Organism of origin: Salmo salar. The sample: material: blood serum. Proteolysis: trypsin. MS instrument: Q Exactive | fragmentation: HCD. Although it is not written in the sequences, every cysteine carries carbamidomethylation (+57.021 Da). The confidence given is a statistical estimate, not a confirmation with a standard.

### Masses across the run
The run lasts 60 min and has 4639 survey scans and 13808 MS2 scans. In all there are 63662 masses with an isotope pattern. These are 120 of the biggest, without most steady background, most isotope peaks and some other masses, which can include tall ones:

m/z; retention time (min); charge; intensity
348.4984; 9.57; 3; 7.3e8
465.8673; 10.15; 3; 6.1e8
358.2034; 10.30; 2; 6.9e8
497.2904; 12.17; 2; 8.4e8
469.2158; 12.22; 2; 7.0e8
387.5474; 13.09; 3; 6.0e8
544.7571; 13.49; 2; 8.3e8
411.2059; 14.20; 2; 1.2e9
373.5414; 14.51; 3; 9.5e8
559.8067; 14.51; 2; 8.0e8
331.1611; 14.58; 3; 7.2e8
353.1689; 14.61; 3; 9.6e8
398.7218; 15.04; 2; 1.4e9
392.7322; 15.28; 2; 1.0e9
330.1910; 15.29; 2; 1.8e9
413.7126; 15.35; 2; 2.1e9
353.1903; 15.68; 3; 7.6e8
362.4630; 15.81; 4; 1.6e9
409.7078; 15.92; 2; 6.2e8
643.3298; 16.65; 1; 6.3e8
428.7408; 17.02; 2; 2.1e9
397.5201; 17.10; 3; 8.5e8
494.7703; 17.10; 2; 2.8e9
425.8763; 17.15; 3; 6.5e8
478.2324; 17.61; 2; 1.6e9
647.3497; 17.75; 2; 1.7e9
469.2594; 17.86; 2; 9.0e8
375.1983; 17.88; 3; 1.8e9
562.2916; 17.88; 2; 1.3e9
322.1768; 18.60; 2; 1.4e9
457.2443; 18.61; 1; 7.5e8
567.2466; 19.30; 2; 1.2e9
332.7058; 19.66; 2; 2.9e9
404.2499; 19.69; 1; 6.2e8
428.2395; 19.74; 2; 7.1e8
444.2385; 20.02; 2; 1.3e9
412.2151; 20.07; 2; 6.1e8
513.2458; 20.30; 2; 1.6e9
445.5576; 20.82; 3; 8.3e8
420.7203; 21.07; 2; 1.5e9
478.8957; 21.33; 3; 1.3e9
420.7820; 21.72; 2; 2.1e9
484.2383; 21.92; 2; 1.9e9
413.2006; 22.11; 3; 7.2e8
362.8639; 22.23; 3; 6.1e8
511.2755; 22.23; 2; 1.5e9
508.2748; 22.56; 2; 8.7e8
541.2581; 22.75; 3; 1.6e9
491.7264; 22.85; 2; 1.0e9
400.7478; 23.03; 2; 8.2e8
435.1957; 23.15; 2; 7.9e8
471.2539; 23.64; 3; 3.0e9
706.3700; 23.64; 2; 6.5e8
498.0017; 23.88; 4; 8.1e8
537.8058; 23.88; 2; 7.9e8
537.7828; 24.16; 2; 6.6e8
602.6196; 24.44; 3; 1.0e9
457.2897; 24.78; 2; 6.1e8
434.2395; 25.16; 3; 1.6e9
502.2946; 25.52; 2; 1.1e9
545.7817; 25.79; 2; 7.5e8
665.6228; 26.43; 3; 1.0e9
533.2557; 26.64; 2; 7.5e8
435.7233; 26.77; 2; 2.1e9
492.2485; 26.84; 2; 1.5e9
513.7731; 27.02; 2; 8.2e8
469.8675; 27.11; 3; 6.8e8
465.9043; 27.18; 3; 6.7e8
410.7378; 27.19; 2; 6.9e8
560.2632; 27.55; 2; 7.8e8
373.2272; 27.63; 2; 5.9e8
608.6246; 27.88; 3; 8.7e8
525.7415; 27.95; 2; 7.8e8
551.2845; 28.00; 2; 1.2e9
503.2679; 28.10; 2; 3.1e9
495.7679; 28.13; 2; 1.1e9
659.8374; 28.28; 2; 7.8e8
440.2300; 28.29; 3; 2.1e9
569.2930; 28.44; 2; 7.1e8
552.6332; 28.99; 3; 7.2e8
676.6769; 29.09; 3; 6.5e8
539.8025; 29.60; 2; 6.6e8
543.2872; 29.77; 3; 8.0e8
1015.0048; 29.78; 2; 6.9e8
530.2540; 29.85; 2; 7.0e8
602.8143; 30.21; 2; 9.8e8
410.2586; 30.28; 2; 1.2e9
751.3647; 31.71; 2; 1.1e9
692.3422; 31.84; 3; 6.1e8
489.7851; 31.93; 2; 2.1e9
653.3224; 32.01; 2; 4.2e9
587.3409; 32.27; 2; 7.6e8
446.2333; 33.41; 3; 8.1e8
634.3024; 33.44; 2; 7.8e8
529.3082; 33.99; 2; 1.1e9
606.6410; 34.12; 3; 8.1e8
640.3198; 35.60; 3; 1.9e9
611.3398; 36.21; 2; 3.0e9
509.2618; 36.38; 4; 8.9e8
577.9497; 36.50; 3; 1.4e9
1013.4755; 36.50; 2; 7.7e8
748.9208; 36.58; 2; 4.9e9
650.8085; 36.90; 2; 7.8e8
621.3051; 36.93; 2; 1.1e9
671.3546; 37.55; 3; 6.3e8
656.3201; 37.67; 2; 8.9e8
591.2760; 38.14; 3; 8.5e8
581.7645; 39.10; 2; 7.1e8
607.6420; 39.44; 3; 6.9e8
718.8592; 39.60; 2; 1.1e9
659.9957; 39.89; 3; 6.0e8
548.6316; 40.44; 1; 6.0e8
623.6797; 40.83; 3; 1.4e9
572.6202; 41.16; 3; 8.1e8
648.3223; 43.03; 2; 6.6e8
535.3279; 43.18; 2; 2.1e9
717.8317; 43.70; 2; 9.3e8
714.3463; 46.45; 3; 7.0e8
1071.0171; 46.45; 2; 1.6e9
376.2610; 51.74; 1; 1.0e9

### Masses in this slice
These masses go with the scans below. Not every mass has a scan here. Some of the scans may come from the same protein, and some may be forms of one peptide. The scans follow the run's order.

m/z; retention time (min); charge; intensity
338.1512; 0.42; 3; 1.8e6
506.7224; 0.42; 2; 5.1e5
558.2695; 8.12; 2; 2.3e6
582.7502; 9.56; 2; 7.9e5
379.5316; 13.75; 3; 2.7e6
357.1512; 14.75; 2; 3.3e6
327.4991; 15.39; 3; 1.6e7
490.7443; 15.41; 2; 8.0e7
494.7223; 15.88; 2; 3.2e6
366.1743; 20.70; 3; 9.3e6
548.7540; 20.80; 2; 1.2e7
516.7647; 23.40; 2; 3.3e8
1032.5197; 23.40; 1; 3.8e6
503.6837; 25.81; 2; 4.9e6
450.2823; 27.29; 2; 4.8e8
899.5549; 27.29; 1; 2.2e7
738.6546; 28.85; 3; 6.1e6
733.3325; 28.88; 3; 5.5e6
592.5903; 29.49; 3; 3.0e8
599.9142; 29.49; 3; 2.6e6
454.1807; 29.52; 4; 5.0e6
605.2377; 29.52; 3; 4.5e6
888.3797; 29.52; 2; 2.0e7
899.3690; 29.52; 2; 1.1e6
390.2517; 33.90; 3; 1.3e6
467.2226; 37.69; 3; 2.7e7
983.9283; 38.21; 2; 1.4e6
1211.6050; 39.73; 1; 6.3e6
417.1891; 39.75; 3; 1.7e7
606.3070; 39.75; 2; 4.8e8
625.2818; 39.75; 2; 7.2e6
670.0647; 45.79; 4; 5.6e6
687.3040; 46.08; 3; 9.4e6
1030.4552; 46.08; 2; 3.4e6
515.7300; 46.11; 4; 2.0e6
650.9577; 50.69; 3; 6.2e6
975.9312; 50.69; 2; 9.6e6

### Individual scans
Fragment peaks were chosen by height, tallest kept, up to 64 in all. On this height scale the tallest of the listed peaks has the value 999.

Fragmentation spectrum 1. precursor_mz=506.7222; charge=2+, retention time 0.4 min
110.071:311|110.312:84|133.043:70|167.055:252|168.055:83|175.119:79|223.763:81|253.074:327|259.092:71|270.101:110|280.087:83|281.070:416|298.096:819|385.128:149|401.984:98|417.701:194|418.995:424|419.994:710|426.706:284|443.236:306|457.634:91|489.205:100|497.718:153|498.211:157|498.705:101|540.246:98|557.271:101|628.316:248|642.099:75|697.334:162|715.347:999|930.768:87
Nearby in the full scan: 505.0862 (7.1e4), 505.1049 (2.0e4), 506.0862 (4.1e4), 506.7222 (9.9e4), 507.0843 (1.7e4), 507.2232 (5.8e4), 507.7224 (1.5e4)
Peak labels: 110.071 (imm H), 133.043 (a1), 175.119 (y1), 270.101 (a2), 280.087 (b2-H2O), 298.096 (b2), 385.128 (b3), 417.701 (y8-H2O++), 426.706 (y8++), 443.236 (y4), 497.718 (precursor-H2O++), 498.211 (precursor-NH3++), 540.246 (y5-NH3), 628.316 (y6), 697.334 (y7-H2O), 715.347 (y7)
Candidates, best first:
1. CHSANPNGR | 99%

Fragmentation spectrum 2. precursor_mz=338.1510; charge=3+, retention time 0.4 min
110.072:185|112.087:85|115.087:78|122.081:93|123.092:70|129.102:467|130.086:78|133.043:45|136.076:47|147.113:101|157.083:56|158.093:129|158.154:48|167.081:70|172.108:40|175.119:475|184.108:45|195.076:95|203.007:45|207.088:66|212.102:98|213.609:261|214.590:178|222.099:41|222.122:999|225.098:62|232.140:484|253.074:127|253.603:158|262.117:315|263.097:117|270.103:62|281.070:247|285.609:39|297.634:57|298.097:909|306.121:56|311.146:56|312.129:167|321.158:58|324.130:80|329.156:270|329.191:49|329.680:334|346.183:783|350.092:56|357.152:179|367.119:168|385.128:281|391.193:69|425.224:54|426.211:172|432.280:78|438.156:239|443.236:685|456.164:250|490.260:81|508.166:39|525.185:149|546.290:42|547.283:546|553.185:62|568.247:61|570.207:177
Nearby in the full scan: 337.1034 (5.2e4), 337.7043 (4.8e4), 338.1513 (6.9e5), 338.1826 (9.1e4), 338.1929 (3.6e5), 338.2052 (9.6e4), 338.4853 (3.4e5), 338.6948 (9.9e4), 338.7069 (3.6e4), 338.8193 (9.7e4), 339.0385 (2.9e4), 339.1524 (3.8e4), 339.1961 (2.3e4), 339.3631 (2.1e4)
The same neutral mass as scan 1, at another charge and at about the same time. The peaks in common include that scan's b2, b3, y1 and y4.
Peak labels: 110.072 (imm H), 112.087 (imm R-NH3), 133.043 (a1), 158.093 (y1-NH3), 175.119 (y1), 184.108 (int NP-CO), 207.088 (int HS-H2O), 212.102 (int NP), 213.609 (y4-NH3++), 222.122 (y4++), 225.098 (int HS), 232.140 (y2), 270.103 (a2), 285.609 (b5++), 298.097 (b2), 329.156 (y3-NH3), 346.183 (y3), 367.119 (b3-H2O), 385.128 (b3), 425.224 (y4-H2O), 426.211 (y4-NH3), 438.156 (b4-H2O), 443.236 (y4), 456.164 (b4), 553.185 (b5-NH3), 570.207 (b5)
Candidates, best first:
1. CHSANPNGR | 99%

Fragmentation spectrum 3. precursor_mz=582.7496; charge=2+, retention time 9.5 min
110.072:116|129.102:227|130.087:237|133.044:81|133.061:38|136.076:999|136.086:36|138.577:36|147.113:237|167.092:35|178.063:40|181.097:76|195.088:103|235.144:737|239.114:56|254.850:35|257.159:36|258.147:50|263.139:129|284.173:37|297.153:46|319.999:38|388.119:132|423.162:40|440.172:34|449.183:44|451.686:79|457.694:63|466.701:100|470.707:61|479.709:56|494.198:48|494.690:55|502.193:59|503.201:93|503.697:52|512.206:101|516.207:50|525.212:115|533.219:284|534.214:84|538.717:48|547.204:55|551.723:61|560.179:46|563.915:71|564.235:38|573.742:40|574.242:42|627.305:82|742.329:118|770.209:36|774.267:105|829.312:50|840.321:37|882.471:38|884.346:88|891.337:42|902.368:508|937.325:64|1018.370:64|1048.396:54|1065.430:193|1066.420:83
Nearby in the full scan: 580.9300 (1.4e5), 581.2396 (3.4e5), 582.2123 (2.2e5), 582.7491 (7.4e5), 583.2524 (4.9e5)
Peak labels: 129.102 (y1-H2O), 130.087 (y1-NH3), 133.044 (imm C(cam)), 136.076 (imm Y), 147.113 (y1), 235.144 (a2), 257.159 (y2-H2O), 258.147 (y2-NH3), 263.139 (b2), 451.686 (y7++), 533.219 (y8++), 560.179 (b4), 573.742 (precursor-H2O++), 574.242 (precursor-NH3++), 742.329 (y6), 884.346 (y7-H2O), 902.368 (y7), 1048.396 (y8-NH3), 1065.430 (y8)
Candidates, best first:
1. VYCDQTTQK, carrying a sodium ion in place of a proton (+21.982 Da) at an undetermined site | 90%

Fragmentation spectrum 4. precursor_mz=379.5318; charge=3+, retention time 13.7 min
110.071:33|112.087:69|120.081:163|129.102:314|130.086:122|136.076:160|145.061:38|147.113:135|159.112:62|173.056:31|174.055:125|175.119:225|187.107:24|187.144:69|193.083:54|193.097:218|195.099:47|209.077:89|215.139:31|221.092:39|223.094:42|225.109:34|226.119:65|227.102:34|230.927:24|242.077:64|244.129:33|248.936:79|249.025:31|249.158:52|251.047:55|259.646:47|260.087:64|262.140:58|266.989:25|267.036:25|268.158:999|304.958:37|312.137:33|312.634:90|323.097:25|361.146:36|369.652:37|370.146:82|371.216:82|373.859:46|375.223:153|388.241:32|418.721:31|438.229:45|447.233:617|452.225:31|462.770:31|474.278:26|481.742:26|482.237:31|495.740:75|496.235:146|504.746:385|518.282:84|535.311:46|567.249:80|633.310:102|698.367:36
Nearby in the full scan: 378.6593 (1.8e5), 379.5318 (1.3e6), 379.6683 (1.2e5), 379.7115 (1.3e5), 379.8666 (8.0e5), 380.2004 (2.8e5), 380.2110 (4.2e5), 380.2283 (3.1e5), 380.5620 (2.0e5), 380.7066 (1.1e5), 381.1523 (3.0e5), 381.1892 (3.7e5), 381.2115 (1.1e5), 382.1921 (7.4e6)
Peak labels: 112.087 (imm R-NH3), 120.081 (imm F), 145.061 (int GS), 159.112 (int SV-CO), 173.056 (int DG), 175.119 (y1), 187.107 (int SV), 226.119 (b2-H2O), 227.102 (b2-NH3), 242.077 (int DGS-H2O), 244.129 (b2), 259.646 (y4-NH3++), 260.087 (int DGS), 268.158 (y4++), 371.216 (y3-NH3), 373.859 (precursor-NH3+++), 388.241 (y3), 418.721 (y7++), 438.229 (y8-H2O++), 447.233 (y8++), 481.742 (b9++), 495.740 (y9-H2O++), 496.235 (y9-NH3++), 504.746 (y9++), 518.282 (y4-NH3), 535.311 (y4), 633.310 (y5-NH3)
Candidates, best first:
1. KDGSVDFGRR | 99%

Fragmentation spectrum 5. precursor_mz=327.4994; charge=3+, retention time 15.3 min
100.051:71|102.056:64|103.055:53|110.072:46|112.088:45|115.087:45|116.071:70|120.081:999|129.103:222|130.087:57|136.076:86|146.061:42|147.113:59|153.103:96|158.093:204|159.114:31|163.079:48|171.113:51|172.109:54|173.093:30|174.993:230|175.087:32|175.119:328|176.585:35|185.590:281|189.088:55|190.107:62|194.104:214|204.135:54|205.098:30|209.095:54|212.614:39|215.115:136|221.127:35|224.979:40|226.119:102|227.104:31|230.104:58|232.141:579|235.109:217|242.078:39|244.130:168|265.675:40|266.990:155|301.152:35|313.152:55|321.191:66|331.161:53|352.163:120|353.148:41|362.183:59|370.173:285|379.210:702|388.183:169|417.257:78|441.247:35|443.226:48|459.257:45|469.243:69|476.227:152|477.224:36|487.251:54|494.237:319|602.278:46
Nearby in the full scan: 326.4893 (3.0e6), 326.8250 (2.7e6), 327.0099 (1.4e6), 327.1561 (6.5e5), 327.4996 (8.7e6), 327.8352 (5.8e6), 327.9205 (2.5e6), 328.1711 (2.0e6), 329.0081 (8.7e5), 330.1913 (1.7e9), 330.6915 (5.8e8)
Against scan 4, the neutral mass is about 156.10 Da lighter. The peaks in common include that scan's b2 and y1. Moved by the same mass, divided by the ion's charge: scan 4's y3 to 232.141 (y2 here), y4 to 379.210 (y3 here), y4++ to 190.107 (y3++ here).
Peak labels: 112.088 (imm R-NH3), 120.081 (imm F), 158.093 (y1-NH3), 175.119 (y1), 185.590 (b4-H2O++), 190.107 (y3++), 205.098 (int FG), 215.115 (y2-NH3), 226.119 (b2-H2O), 227.104 (b2-NH3), 232.141 (y2), 244.130 (b2), 301.152 (b3), 362.183 (y3-NH3), 370.173 (b4-H2O), 379.210 (y3), 388.183 (b4), 459.257 (a5), 469.243 (b5-H2O), 476.227 (y4-H2O), 487.251 (b5), 494.237 (y4), 602.278 (b6)
Candidates, best first:
1. KDGSVDFGR | 99%

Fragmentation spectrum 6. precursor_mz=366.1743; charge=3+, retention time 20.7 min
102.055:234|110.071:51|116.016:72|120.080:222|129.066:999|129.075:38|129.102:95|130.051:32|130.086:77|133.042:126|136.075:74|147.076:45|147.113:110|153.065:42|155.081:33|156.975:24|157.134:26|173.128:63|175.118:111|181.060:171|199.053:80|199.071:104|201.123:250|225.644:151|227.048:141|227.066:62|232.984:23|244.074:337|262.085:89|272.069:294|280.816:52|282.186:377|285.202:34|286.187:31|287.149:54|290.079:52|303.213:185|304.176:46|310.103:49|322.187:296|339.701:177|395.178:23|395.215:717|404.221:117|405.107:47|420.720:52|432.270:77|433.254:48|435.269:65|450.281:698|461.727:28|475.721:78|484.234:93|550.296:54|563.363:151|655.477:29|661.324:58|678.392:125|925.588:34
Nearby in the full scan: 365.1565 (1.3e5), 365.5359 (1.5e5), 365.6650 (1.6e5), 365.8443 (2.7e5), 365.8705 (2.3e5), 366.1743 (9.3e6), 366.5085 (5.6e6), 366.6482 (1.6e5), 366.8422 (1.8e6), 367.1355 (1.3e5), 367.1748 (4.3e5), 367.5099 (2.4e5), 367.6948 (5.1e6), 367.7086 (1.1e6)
Peak labels: 102.055 (a1), 120.080 (imm F), 129.102 (y1-H2O), 130.086 (y1-NH3), 133.042 (imm C(cam)), 147.113 (y1), 225.644 (y3++), 262.085 (a2), 272.069 (b2-H2O), 282.186 (y4++), 285.202 (y2-H2O), 286.187 (y2-NH3), 290.079 (b2), 303.213 (y2), 304.176 (int FR), 339.701 (y5++), 395.215 (y6-H2O++), 404.221 (y6++), 405.107 (int CED), 432.270 (y3-H2O), 433.254 (y3-NH3), 450.281 (y3), 475.721 (y7-NH3++), 484.234 (y7++), 563.363 (y4), 678.392 (y5)
Candidates, best first:
1. ECEDIFRK | 99%

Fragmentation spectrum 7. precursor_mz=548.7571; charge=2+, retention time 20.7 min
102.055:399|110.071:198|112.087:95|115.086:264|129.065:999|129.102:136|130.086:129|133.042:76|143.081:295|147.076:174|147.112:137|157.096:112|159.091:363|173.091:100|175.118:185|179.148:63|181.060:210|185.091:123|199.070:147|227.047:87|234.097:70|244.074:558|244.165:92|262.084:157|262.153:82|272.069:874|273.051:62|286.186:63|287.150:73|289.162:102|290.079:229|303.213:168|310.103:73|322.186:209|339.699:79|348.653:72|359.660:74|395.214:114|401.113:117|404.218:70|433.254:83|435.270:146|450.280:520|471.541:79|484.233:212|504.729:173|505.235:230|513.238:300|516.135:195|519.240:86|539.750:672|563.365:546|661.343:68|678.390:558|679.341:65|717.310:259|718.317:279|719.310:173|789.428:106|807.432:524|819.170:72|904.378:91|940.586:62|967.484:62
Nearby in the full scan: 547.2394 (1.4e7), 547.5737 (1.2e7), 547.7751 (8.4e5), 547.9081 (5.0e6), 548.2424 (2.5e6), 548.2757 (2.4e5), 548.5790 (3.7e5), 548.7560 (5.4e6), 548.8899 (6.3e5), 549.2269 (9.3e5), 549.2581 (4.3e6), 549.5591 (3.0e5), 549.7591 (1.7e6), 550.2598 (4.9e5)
Same neutral mass as scan 6, at another charge and at about the same time. The peaks in common include scan 6's y1, y2, y3, y4, y5, y5++, y6++ and y7++.
Peak labels: 102.055 (a1), 112.087 (imm R-NH3), 129.102 (y1-H2O), 130.086 (y1-NH3), 133.042 (imm C(cam)), 147.112 (y1), 262.084 (a2), 272.069 (b2-H2O), 286.186 (y2-NH3), 290.079 (b2), 303.213 (y2), 339.699 (y5++), 395.214 (y6-H2O++), 401.113 (b3-H2O), 404.218 (y6++), 433.254 (y3-NH3), 450.280 (y3), 484.233 (y7++), 516.135 (b4-H2O), 539.750 (precursor-H2O++), 563.365 (y4), 678.390 (y5), 789.428 (y6-H2O), 807.432 (y6)
Candidates, best first:
1. ECEDIFRK | 99%

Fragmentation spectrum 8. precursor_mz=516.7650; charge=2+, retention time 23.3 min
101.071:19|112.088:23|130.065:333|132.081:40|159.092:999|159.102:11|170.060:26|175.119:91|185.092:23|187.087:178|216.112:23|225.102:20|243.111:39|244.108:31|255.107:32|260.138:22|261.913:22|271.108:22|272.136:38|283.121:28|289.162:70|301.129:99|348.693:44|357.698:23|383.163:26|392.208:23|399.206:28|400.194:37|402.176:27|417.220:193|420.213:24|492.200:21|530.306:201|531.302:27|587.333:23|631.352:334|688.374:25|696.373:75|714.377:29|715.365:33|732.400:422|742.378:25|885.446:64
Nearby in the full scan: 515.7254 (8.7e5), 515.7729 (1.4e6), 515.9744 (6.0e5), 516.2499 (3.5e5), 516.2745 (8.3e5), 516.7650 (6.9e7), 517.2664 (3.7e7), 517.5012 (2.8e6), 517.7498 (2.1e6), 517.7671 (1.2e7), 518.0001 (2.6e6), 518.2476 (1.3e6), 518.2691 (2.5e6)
Peak labels: 101.071 (imm Q), 112.088 (imm R-NH3), 159.092 (imm W), 175.119 (y1), 216.112 (int GW-CO), 244.108 (int GW), 272.136 (y2-NH3), 283.121 (b3-H2O), 289.162 (y2), 301.129 (b3), 357.698 (y6-H2O++), 399.206 (y3-H2O), 400.194 (y3-NH3), 402.176 (b4), 417.220 (y3), 530.306 (y4), 631.352 (y5), 732.400 (y6)
Candidates, best first:
1. GGWTTIQNR | 99%

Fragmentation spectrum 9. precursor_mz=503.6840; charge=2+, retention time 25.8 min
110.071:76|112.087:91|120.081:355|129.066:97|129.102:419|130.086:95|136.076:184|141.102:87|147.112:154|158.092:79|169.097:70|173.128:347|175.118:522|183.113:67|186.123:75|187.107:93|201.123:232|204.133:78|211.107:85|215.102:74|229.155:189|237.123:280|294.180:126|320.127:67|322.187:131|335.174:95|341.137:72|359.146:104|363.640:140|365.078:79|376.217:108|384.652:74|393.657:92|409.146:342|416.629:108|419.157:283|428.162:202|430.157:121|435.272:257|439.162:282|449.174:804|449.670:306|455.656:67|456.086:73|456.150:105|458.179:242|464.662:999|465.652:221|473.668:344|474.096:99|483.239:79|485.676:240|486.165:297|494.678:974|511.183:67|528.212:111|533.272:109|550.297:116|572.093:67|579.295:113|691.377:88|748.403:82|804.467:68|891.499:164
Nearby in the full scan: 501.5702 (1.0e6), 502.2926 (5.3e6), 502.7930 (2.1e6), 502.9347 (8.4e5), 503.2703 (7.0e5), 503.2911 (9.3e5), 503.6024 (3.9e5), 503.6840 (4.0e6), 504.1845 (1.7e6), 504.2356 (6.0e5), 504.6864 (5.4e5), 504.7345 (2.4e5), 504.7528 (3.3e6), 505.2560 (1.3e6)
Peak labels: no assignments
Candidates, best first: unassigned

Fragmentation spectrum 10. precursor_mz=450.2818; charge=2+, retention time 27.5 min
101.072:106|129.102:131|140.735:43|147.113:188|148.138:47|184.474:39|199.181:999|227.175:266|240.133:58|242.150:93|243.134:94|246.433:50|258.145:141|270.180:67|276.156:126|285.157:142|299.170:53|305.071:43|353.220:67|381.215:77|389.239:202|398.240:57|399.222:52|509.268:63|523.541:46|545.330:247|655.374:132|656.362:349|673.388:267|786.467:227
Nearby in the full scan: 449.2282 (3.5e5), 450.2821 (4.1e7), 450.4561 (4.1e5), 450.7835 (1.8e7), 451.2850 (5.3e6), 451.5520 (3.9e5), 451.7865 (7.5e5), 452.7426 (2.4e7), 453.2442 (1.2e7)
Peak labels: 101.072 (imm Q), 129.102 (y1-H2O), 147.113 (y1), 199.181 (a2), 227.175 (b2), 242.150 (int LQ), 243.134 (int LE), 258.145 (y2-H2O), 270.180 (int GVL), 276.156 (y2), 285.157 (int QGV), 299.170 (int LQG), 389.239 (y3), 398.240 (int LQGV), 399.222 (int GVLE), 545.330 (y5), 655.374 (y6-H2O), 656.362 (y6-NH3), 673.388 (y6), 786.467 (y7)
Candidates, best first:
1. ILQGVLEK | 99%

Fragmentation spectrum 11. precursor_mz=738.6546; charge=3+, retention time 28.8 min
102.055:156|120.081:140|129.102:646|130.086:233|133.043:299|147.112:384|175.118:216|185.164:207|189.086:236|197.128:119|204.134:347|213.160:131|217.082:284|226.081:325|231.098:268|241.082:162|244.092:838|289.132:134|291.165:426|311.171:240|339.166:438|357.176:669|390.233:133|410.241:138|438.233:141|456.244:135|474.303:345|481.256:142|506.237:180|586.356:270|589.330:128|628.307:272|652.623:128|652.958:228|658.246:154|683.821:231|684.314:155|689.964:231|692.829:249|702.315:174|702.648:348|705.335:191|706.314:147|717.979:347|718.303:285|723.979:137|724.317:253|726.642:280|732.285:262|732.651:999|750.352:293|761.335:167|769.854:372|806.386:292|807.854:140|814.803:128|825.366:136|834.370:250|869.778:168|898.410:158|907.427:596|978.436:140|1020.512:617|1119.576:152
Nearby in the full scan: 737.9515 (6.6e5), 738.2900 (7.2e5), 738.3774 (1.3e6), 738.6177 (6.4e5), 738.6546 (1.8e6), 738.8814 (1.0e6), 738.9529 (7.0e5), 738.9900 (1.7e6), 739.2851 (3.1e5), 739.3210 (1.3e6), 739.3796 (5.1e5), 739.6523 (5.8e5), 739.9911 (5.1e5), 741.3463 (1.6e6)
Peak labels: 102.055 (a1), 129.102 (y1-H2O), 130.086 (y1-NH3), 133.043 (imm C(cam)), 147.112 (y1), 204.134 (y2), 231.098 (a2), 241.082 (b2-H2O), 291.165 (y3), 390.233 (y4), 586.356 (y6), 652.623 (y17+++), 652.958 (y17+++ iso1), 732.651 (precursor-H2O+++), 814.803 (b13++), 825.366 (y15-H2O++), 834.370 (y15++), 978.436 (y17++)
Candidates, best first:
1. EECKEPCTVSCPIPVVSGK and a calcium ion in place of two protons (+37.947 Da), position not fixed by the fragments | 40%

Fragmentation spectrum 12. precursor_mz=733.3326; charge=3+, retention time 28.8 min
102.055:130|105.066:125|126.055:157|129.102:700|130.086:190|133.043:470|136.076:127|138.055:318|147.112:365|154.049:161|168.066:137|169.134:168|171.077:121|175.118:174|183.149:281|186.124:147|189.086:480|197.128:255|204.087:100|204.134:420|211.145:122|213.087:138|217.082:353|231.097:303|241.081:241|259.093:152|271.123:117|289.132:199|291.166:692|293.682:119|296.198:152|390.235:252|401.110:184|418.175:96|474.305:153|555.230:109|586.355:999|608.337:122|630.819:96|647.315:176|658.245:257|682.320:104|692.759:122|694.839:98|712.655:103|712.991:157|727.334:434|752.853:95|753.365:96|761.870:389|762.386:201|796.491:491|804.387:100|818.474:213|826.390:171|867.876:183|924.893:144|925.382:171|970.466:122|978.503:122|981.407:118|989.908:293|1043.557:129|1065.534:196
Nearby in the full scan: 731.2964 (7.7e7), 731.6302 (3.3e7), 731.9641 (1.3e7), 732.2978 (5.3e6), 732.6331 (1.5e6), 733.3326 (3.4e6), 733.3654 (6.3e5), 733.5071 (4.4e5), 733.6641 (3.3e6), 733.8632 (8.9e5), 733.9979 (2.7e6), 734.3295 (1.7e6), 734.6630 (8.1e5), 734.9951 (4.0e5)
Peak labels: no assignments
Candidates, best first: unassigned

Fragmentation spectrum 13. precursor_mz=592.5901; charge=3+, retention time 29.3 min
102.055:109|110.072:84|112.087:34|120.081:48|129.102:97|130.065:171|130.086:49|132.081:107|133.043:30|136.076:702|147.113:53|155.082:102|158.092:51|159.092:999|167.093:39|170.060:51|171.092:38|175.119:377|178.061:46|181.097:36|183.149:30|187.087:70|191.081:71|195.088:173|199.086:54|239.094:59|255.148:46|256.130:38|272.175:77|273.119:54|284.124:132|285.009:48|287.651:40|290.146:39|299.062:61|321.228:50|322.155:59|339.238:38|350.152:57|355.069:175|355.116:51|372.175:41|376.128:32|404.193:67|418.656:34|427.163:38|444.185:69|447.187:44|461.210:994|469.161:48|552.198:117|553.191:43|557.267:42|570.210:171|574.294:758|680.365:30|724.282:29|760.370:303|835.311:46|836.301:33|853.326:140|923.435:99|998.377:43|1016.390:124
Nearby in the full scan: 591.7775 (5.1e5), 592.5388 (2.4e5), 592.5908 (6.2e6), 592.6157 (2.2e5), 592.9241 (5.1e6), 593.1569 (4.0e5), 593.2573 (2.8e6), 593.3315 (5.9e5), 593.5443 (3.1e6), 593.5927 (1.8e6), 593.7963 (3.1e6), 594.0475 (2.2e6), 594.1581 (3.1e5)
Peak labels: 102.055 (imm E), 110.072 (imm H), 112.087 (imm R-NH3), 133.043 (imm C(cam)), 136.076 (imm Y), 155.082 (int PG), 158.092 (y1-NH3), 159.092 (imm W), 167.093 (a2), 175.119 (y1), 178.061 (b3++), 195.088 (b2), 256.130 (int TPG), 273.119 (y2-NH3), 284.124 (int PGE), 287.651 (y5++), 290.146 (y2), 322.155 (int YW-CO), 350.152 (int YW), 355.116 (b3), 372.175 (y6-NH3++), 376.128 (int CNT), 404.193 (y3), 418.656 (b8-NH3++), 427.163 (b8++), 444.185 (y4-NH3), 447.187 (int PGEY), 461.210 (y4), 469.161 (b4), 552.198 (b5-H2O), 557.267 (y5-NH3), 570.210 (b5), 574.294 (y5), 724.282 (b7), 760.370 (y6), 835.311 (b8-H2O), 836.301 (b8-NH3), 853.326 (b8), 923.435 (y7), 998.377 (b9-H2O), 1016.390 (b9)
Candidates, best first:
1. GHCNTPGEYWLGNDR | 99%

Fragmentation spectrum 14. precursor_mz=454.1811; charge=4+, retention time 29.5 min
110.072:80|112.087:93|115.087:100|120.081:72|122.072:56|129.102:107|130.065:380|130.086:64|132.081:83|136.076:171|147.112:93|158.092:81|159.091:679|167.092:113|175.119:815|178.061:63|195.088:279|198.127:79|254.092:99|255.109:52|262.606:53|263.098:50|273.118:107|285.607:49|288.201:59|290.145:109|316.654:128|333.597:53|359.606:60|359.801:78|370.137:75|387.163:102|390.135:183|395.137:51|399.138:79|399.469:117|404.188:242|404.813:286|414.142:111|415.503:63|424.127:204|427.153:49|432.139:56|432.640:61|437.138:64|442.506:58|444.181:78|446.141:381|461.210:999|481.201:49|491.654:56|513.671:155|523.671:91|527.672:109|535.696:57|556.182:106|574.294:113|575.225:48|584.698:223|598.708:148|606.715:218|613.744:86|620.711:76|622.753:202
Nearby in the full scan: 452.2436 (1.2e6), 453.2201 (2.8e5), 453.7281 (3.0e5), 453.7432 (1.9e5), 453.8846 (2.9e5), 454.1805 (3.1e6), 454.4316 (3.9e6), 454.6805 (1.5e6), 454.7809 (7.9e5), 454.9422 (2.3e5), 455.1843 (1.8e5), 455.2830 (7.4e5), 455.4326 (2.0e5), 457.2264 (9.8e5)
Compared with scan 13, the neutral mass is about 37.95 Da heavier. The peaks in common include scan 13's b2, b3++, y1, y2, y3, y4 and y5. Shifted by that mass, divided by the ion's charge: that scan's b8++ to 446.141.
Peak labels: 110.072 (imm H), 112.087 (imm R-NH3), 136.076 (imm Y), 158.092 (y1-NH3), 159.091 (imm W), 167.092 (a2), 175.119 (y1), 178.061 (b3++), 195.088 (b2), 273.118 (y2-NH3), 285.607 (b5++), 290.145 (y2), 387.163 (y3-NH3), 404.188 (y3), 437.138 (b8-H2O++), 444.181 (y4-NH3), 446.141 (b8++), 461.210 (y4), 527.672 (b9++), 574.294 (y5), 613.744 (y10-H2O++), 620.711 (b10++), 622.753 (y10++)
Candidates, best first:
1. GHCNTPGEYWLGNDR with a calcium ion in place of two protons (+37.947 Da); the site is not settled | 90%

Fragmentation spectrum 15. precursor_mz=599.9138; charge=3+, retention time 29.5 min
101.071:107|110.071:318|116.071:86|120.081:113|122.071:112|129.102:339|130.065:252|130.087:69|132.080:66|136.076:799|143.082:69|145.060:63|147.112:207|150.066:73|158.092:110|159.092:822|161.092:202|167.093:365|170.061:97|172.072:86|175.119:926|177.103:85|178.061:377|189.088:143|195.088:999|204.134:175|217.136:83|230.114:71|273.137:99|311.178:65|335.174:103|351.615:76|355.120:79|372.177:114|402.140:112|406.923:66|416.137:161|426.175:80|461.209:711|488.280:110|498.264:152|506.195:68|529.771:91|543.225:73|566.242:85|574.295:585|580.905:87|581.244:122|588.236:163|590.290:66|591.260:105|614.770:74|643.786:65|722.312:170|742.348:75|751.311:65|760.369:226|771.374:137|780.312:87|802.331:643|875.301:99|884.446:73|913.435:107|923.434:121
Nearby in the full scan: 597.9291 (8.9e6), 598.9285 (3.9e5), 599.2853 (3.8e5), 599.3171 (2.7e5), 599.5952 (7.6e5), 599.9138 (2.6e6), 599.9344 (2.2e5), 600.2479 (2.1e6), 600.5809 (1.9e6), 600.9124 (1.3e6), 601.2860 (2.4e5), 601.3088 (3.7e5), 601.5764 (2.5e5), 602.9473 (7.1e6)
Relative to scan 13, this peptide measures about 21.97 Da heavier. Shared peaks include scan 13's b2, b3, b3++, y1, y4, y5, y6 and y7. Shifted by that mass: that scan's b8 to 875.301.
Peak labels: 110.071 (imm H), 136.076 (imm Y), 158.092 (y1-NH3), 159.092 (imm W), 167.093 (a2), 172.072 (int GN), 175.119 (y1), 178.061 (b3++), 195.088 (b2), 355.120 (b3), 372.177 (y6-NH3++), 461.209 (y4), 566.242 (y9++), 574.295 (y5), 580.905 (y14+++), 581.244 (y14+++ iso1), 614.770 (y10++), 722.312 (y12++), 760.369 (y6), 802.331 (y13++), 875.301 (b8), 923.434 (y7)
Candidates, best first:
1. GHCNTPGEYWLGNDR plus a sodium ion in place of a proton (+21.982 Da), site not determined | 90%

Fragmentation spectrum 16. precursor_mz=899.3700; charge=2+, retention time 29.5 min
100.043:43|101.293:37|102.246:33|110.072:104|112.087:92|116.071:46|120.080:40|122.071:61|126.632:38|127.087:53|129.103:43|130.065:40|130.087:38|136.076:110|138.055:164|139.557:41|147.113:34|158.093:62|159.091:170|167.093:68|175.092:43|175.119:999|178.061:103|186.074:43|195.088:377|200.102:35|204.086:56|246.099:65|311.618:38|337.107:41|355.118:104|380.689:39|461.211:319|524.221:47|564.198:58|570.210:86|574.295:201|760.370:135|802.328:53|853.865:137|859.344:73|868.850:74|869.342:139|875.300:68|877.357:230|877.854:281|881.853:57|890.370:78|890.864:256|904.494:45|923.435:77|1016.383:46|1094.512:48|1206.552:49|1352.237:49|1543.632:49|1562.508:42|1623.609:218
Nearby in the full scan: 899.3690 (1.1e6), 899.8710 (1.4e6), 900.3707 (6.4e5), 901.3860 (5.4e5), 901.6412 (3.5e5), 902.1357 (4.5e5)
The same neutral mass as scan 15, at another charge and at about the same time. The peaks in common include that scan's b3, b8, y1, y4, y5, y6, y7 and y13++.
Peak labels: 110.072 (imm H), 112.087 (imm R-NH3), 136.076 (imm Y), 158.093 (y1-NH3), 159.091 (imm W), 167.093 (a2), 175.119 (y1), 195.088 (b2), 337.107 (b3-H2O), 355.118 (b3), 461.211 (y4), 570.210 (b5), 574.295 (y5), 760.370 (y6), 802.328 (y13++), 875.300 (b8), 890.370 (precursor-H2O++), 890.864 (precursor-NH3++), 923.435 (y7), 1623.609 (b14)
Candidates, best first:
1. GHCNTPGEYWLGNDR + a sodium ion in place of a proton (+21.982 Da) (site open) | 90%

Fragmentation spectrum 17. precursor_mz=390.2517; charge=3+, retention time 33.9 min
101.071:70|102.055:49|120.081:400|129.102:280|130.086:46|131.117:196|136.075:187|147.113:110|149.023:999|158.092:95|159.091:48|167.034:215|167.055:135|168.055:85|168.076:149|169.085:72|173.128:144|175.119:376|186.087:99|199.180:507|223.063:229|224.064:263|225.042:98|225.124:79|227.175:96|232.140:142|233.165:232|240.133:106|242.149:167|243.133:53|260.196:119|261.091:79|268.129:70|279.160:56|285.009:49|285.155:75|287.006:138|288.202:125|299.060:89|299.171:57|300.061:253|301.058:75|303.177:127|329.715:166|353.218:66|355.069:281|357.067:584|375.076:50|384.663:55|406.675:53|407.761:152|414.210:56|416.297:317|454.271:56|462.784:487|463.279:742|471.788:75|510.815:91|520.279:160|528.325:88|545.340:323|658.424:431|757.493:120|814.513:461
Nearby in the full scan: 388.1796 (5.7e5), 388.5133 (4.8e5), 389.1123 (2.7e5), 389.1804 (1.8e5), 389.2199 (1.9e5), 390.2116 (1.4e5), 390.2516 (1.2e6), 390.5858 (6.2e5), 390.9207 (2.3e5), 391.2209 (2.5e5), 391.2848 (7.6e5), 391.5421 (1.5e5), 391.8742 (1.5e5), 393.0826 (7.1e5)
Against scan 10, this peptide measures about 269.18 Da heavier. Recurring here: scan 10's b2. Shifted by that mass: scan 10's y1 to 416.297 (y3 here), y2 to 545.340 (y4 here), y3 to 658.424 (y5 here), y5 to 814.513 (y7 here).
Peak labels: 101.071 (imm Q), 102.055 (imm E), 158.092 (y1-NH3), 175.119 (y1), 199.180 (a2), 227.175 (b2), 285.155 (int QGV), 288.202 (y2), 299.171 (int LQG), 329.715 (y5++), 407.761 (y7++), 416.297 (y3), 462.784 (y8-H2O++), 463.279 (y8-NH3++), 471.788 (y8++), 545.340 (y4), 658.424 (y5), 757.493 (y6), 814.513 (y7)
Candidates, best first:
1. ILQGVLEKIR | 99%

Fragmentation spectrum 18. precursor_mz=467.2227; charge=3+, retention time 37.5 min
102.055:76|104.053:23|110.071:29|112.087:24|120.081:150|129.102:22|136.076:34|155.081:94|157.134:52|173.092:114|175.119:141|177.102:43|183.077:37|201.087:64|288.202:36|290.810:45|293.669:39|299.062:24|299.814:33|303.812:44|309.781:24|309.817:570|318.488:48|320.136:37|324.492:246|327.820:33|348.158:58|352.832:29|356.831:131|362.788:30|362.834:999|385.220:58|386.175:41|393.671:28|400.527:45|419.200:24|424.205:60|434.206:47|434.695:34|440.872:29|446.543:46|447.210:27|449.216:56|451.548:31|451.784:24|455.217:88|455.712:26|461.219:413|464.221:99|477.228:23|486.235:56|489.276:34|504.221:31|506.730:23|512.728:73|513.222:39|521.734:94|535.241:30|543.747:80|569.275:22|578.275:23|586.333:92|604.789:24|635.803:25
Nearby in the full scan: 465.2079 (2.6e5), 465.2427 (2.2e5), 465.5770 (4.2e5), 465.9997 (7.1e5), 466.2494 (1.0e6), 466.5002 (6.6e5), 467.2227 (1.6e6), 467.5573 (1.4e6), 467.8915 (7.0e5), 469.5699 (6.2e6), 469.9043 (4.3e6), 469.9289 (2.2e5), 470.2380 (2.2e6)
Peak labels: no assignments
Candidates, best first: no peptide assigned

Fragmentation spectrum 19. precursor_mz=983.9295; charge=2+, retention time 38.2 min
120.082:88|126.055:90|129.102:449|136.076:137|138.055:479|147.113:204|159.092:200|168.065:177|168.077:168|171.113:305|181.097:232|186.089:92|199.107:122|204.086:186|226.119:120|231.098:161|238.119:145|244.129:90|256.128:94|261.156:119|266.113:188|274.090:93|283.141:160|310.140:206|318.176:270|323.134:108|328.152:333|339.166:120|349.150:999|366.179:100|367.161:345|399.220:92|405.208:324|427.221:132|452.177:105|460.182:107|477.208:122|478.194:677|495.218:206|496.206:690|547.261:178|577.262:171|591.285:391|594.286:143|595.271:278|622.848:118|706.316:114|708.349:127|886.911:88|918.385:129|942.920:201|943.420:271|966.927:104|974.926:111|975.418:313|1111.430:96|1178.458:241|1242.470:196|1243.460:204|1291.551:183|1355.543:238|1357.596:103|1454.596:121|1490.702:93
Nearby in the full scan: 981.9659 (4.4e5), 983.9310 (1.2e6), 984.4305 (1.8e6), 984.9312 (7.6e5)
Peak labels: 129.102 (y1-H2O), 147.113 (y1), 159.092 (imm W), 168.077 (b2-H2O), 186.089 (b2), 238.119 (int GPT-H2O), 244.129 (y2-NH3), 256.128 (int GPT), 261.156 (y2), 266.113 (b3-NH3), 283.141 (b3), 310.140 (int PTE-H2O), 318.176 (y3), 328.152 (int PTE), 366.179 (b4-H2O), 367.161 (b4-NH3), 405.208 (y4), 427.221 (int PTEV), 495.218 (b5-H2O), 496.206 (b5-NH3), 591.285 (y5), 594.286 (b6-H2O), 595.271 (b6-NH3), 706.316 (y6), 708.349 (b7-NH3), 974.926 (precursor-H2O++), 975.418 (precursor-NH3++), 1111.430 (y9), 1242.470 (y10), 1291.551 (y11-CH4SO), 1355.543 (y11)
Candidates, best first:
1. QGPTEVLMEM[+15.9949]EDWSGNK | 95%

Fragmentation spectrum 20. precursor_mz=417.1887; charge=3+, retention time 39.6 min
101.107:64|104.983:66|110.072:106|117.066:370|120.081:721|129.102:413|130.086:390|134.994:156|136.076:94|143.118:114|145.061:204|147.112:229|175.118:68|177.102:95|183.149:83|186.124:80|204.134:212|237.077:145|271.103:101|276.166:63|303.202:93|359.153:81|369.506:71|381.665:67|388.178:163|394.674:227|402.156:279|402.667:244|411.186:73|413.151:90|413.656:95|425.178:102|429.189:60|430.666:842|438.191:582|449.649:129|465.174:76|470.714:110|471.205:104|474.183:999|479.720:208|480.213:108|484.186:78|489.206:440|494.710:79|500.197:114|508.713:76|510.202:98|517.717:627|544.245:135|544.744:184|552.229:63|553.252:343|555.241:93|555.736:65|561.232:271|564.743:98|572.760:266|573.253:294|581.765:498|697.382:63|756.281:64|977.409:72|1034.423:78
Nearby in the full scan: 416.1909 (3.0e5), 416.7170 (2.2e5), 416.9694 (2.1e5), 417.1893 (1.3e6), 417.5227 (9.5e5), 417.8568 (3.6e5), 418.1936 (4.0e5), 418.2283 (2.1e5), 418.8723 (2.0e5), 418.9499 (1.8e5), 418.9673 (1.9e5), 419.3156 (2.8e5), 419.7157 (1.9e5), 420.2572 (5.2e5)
Peak labels: 101.107 (imm K), 117.066 (a2), 120.081 (imm F), 129.102 (y1-H2O), 130.086 (y1-NH3), 145.061 (b2), 147.112 (y1), 186.124 (y2-H2O), 204.134 (y2), 303.202 (y3), 388.178 (y11+++), 411.186 (precursor-H2O+++), 470.714 (y9-H2O++), 471.205 (y9-NH3++), 479.720 (y9++), 544.245 (y10-H2O++), 544.744 (y10-NH3++), 553.252 (y10++), 572.760 (y11-H2O++), 573.253 (y11-NH3++), 581.765 (y11++)
Candidates, best first:
1. SGFGNIAFDVGK with a calcium ion in place of two protons (+37.947 Da); the site is not settled | 90%

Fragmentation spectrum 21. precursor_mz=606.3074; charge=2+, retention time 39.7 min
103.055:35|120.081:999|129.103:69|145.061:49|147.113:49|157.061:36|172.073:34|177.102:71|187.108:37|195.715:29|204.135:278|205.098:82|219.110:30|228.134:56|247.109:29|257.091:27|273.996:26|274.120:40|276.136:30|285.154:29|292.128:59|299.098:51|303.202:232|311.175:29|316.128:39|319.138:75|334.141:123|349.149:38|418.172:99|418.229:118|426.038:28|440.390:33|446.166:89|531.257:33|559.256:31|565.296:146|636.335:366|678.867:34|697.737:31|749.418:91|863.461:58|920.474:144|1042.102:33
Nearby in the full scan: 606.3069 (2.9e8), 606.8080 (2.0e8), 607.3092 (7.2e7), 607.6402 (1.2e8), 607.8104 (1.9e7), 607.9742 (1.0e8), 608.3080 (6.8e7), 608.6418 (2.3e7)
Compared with scan 20, the neutral mass is about 37.94 Da lighter. Recurring here: that scan's b2, y1, y2 and y3.
Peak labels: 120.081 (imm F), 129.103 (y1-H2O), 145.061 (b2), 147.113 (y1), 172.073 (int GN), 177.102 (int GF-CO), 187.108 (y2-NH3), 204.135 (y2), 205.098 (int GF), 228.134 (int NI), 274.120 (b3-H2O), 285.154 (int GNI), 292.128 (b3), 303.202 (y3), 319.138 (int FGN), 334.141 (int AFD), 349.149 (b4), 418.229 (y4), 446.166 (b5-NH3), 559.256 (b6-NH3), 565.296 (y5), 636.335 (y6), 749.418 (y7), 863.461 (y8), 920.474 (y9)
Candidates, best first:
1. SGFGNIAFDVGK | 99%

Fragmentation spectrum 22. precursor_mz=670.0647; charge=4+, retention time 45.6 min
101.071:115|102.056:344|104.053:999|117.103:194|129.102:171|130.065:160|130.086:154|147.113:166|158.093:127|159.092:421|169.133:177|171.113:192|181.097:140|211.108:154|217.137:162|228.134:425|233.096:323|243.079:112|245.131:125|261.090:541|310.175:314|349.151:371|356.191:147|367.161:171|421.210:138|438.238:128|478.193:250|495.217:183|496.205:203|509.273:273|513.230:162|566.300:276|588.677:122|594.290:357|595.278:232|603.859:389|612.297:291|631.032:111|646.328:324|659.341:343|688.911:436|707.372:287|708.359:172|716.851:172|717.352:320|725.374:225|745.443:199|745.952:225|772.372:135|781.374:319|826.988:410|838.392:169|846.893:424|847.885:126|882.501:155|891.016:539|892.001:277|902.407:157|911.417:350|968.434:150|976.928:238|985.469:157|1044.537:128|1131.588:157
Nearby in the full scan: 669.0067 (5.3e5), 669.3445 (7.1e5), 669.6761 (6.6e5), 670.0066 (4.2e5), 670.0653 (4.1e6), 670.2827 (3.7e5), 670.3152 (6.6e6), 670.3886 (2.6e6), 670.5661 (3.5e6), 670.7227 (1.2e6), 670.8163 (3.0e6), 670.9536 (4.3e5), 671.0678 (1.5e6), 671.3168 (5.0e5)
Peak labels: 101.071 (a1), 102.056 (imm E), 104.053 (imm M), 129.102 (y1-H2O), 130.086 (y1-NH3), 147.113 (y1), 158.093 (a2), 159.092 (imm W), 211.108 (y3-NH3++), 217.137 (int LM-CO), 233.096 (int ME-CO), 243.079 (int ME-H2O), 245.131 (int LM), 261.090 (int ME), 310.175 (y2), 367.161 (b4-NH3), 421.210 (y3-NH3), 438.238 (y3), 495.217 (b5-H2O), 496.205 (b5-NH3), 509.273 (y4), 513.230 (b5), 566.300 (y10++), 594.290 (b6-H2O), 595.278 (b6-NH3), 612.297 (b6), 646.328 (y5), 659.341 (y11++), 707.372 (b7-H2O), 708.359 (b7-NH3), 716.851 (y12++), 725.374 (b7), 772.372 (y13-H2O++), 781.374 (y13++), 838.392 (y14-NH3++), 846.893 (y14++), 902.407 (y15-H2O++), 911.417 (y15++), 968.434 (b9-NH3), 976.928 (y16++), 985.469 (b9), 1131.588 (y10)
Candidates, best first:
1. QGPTEVLMEMEDWSGNKVHAQYK | 99%

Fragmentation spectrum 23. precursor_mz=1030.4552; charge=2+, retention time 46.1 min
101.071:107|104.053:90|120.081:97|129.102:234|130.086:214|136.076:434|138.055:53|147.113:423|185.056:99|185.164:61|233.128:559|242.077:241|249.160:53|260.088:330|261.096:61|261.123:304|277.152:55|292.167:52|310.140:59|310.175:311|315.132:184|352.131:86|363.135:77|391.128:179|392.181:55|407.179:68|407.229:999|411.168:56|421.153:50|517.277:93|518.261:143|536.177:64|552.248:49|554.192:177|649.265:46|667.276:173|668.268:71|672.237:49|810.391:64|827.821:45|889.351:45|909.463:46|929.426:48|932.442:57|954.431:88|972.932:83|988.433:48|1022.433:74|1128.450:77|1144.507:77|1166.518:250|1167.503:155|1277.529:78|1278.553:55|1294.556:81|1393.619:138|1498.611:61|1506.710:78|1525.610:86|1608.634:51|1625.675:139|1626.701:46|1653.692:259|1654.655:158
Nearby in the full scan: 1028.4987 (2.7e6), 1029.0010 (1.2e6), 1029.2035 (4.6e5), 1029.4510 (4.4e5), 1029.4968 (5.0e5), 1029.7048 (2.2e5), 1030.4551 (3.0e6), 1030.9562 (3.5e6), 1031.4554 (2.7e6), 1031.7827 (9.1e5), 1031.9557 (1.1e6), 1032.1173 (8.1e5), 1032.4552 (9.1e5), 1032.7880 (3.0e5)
Peak labels: 101.071 (imm Q), 104.053 (imm M), 120.081 (imm F), 129.102 (y1-H2O), 130.086 (y1-NH3), 136.076 (imm Y), 147.113 (y1), 185.056 (b2-H2O), 233.128 (int PY-CO), 242.077 (b3-H2O), 249.160 (int YL-CO), 260.088 (b3), 261.123 (int PY), 277.152 (int YL), 292.167 (y2-H2O), 310.175 (y2), 352.131 (int GMY), 363.135 (a4), 391.128 (b4), 407.229 (y3), 517.277 (y4-H2O), 518.261 (y4-NH3), 536.177 (b5-H2O), 552.248 (int YQPY), 554.192 (b5), 649.265 (b6-H2O), 667.276 (b6), 929.426 (y15++), 932.442 (y7), 972.932 (y16++), 1128.450 (b10), 1166.518 (y9), 1277.529 (y10-NH3), 1294.556 (y10), 1393.619 (y11), 1506.710 (y12), 1525.610 (b13), 1653.692 (b14)
Candidates, best first:
1. DSGMYLVQPDSFYQPYK with a sodium ion in place of a proton (+21.982 Da); the site is not settled | 90%

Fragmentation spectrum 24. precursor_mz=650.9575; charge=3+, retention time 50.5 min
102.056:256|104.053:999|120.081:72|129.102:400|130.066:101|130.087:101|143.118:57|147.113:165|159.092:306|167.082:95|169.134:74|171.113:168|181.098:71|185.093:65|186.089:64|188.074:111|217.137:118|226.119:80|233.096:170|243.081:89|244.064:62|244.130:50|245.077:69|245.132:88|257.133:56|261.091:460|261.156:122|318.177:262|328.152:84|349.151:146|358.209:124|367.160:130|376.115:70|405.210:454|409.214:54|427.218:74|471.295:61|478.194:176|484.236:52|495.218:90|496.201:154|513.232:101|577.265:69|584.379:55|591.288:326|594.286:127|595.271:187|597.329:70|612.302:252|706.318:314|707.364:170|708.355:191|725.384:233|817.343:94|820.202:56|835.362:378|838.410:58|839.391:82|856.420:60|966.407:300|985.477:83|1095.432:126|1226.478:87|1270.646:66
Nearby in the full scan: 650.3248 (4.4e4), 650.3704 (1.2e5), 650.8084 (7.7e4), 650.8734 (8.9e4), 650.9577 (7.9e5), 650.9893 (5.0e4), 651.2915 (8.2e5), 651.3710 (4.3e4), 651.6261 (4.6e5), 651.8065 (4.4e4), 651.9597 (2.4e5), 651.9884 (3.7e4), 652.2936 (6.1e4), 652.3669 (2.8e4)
Against scan 19, this peptide measures about 15.99 Da lighter. Shared peaks include scan 19's b2, y1, y2, y3, y4, y5 and y6. Shifted by that mass: that scan's y9 to 1095.432, y10 to 1226.478.
Peak labels: 102.056 (imm E), 104.053 (imm M), 129.102 (y1-H2O), 130.087 (y1-NH3), 147.113 (y1), 159.092 (imm W), 186.089 (b2), 217.137 (int LM-CO), 233.096 (int ME-CO), 243.081 (int ME-H2O), 244.130 (y2-NH3), 245.077 (int ED), 245.132 (int LM), 261.091 (int ME), 261.156 (y2), 318.177 (y3), 328.152 (int PTE), 367.160 (b4-NH3), 376.115 (int MED), 405.210 (y4), 427.218 (int PTEV), 495.218 (b5-H2O), 496.201 (b5-NH3), 513.232 (b5), 591.288 (y5), 594.286 (b6-H2O), 595.271 (b6-NH3), 612.302 (b6), 706.318 (y6), 707.364 (b7-H2O), 708.355 (b7-NH3), 725.384 (b7), 817.343 (y7-H2O), 835.362 (y7), 838.410 (b8-H2O), 839.391 (b8-NH3), 856.420 (b8), 966.407 (y8), 985.477 (b9), 1095.432 (y9), 1226.478 (y10)
Candidates, best first:
1. QGPTEVLMEMEDWSGNK | 99%

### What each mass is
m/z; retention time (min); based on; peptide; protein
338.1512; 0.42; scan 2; CHSANPNGR; Fibrinogen beta chain (A0A1S3NAJ7)
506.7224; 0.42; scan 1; CHSANPNGR; Fibrinogen beta chain (A0A1S3NAJ7)
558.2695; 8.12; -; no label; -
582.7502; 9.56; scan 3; VYCDQTTQK plus a sodium ion in place of a proton (+21.982 Da), site not determined; Fibrinogen beta chain (A0A1S3NAJ7)
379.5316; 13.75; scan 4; KDGSVDFGRR; Fibrinogen beta chain (A0A1S3NAJ7)
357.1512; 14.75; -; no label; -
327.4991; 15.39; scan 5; KDGSVDFGR; Fibrinogen beta chain (A0A1S3NAJ7)
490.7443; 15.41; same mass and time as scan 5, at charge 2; KDGSVDFGR; Fibrinogen beta chain (A0A1S3NAJ7)
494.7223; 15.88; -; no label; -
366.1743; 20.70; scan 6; ECEDIFRK; Fibrinogen beta chain (A0A1S3NAJ7)
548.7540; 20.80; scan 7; ECEDIFRK; Fibrinogen beta chain (A0A1S3NAJ7)
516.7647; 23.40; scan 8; GGWTTIQNR; Fibrinogen beta chain (A0A1S3NAJ7)
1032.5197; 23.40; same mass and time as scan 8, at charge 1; GGWTTIQNR; Fibrinogen beta chain (A0A1S3NAJ7)
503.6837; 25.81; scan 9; no label; -
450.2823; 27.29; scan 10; ILQGVLEK; Fibrinogen beta chain (A0A1S3NAJ7)
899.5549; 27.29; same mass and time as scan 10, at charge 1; ILQGVLEK; Fibrinogen beta chain (A0A1S3NAJ7)
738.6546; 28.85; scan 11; EECKEPCTVSCPIPVVSGK and a calcium ion in place of two protons (+37.947 Da), position not fixed by the fragments (only a guess); Fibrinogen beta chain (A0A1S3NAJ7), if the peptide is right
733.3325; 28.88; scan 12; no label; -
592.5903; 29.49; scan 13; GHCNTPGEYWLGNDR; Fibrinogen beta chain (A0A1S3NAJ7)
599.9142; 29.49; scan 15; GHCNTPGEYWLGNDR and a sodium ion in place of a proton (+21.982 Da), position not fixed by the fragments; Fibrinogen beta chain (A0A1S3NAJ7)
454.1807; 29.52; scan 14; GHCNTPGEYWLGNDR plus a calcium ion in place of two protons (+37.947 Da), site not determined; Fibrinogen beta chain (A0A1S3NAJ7)
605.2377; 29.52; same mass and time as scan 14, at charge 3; GHCNTPGEYWLGNDR + a calcium ion in place of two protons (+37.947 Da) (site open); Fibrinogen beta chain (A0A1S3NAJ7)
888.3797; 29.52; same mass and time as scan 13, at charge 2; GHCNTPGEYWLGNDR; Fibrinogen beta chain (A0A1S3NAJ7)
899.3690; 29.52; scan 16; GHCNTPGEYWLGNDR + a sodium ion in place of a proton (+21.982 Da) (site open); Fibrinogen beta chain (A0A1S3NAJ7)
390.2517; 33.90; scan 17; ILQGVLEKIR; Fibrinogen beta chain (A0A1S3NAJ7)
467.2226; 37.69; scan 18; no label; -
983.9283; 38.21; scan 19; QGPTEVLMEM[+15.9949]EDWSGNK; Fibrinogen beta chain (A0A1S3NAJ7)
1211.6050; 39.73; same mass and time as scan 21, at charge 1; SGFGNIAFDVGK; Fibrinogen beta chain (A0A1S3NAJ7)
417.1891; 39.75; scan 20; SGFGNIAFDVGK, carrying a calcium ion in place of two protons (+37.947 Da) at an undetermined site; Fibrinogen beta chain (A0A1S3NAJ7)
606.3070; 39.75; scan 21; SGFGNIAFDVGK; Fibrinogen beta chain (A0A1S3NAJ7)
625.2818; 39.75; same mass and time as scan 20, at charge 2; SGFGNIAFDVGK plus a calcium ion in place of two protons (+37.947 Da), site not determined; Fibrinogen beta chain (A0A1S3NAJ7)
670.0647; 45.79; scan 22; QGPTEVLMEMEDWSGNKVHAQYK; Fibrinogen beta chain (A0A1S3NAJ7)
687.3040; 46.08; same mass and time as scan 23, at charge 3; DSGMYLVQPDSFYQPYK + a sodium ion in place of a proton (+21.982 Da) (site open); Fibrinogen beta chain (A0A1S3NAJ7)
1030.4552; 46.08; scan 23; DSGMYLVQPDSFYQPYK with a sodium ion in place of a proton (+21.982 Da); the site is not settled; Fibrinogen beta chain (A0A1S3NAJ7)
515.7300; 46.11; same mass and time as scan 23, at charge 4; DSGMYLVQPDSFYQPYK, carrying a sodium ion in place of a proton (+21.982 Da) at an undetermined site; Fibrinogen beta chain (A0A1S3NAJ7)
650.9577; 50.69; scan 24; QGPTEVLMEMEDWSGNK; Fibrinogen beta chain (A0A1S3NAJ7)
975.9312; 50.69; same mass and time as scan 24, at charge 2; QGPTEVLMEMEDWSGNK; Fibrinogen beta chain (A0A1S3NAJ7)

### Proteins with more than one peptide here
- Scans 1, 2, 3, 4, 5, 6, 7, 8, 10, 13, 14, 15, 16, 17, 19, 20, 21, 22, 23 and 24: 13 peptides of Fibrinogen beta chain (LOC106578170, A0A1S3NAJ7). These scans cover residues 193-202, 236-243, 247-291, 297-323, 330-352 and 432-440 of its 486 residues. Scan 11 may belong here too.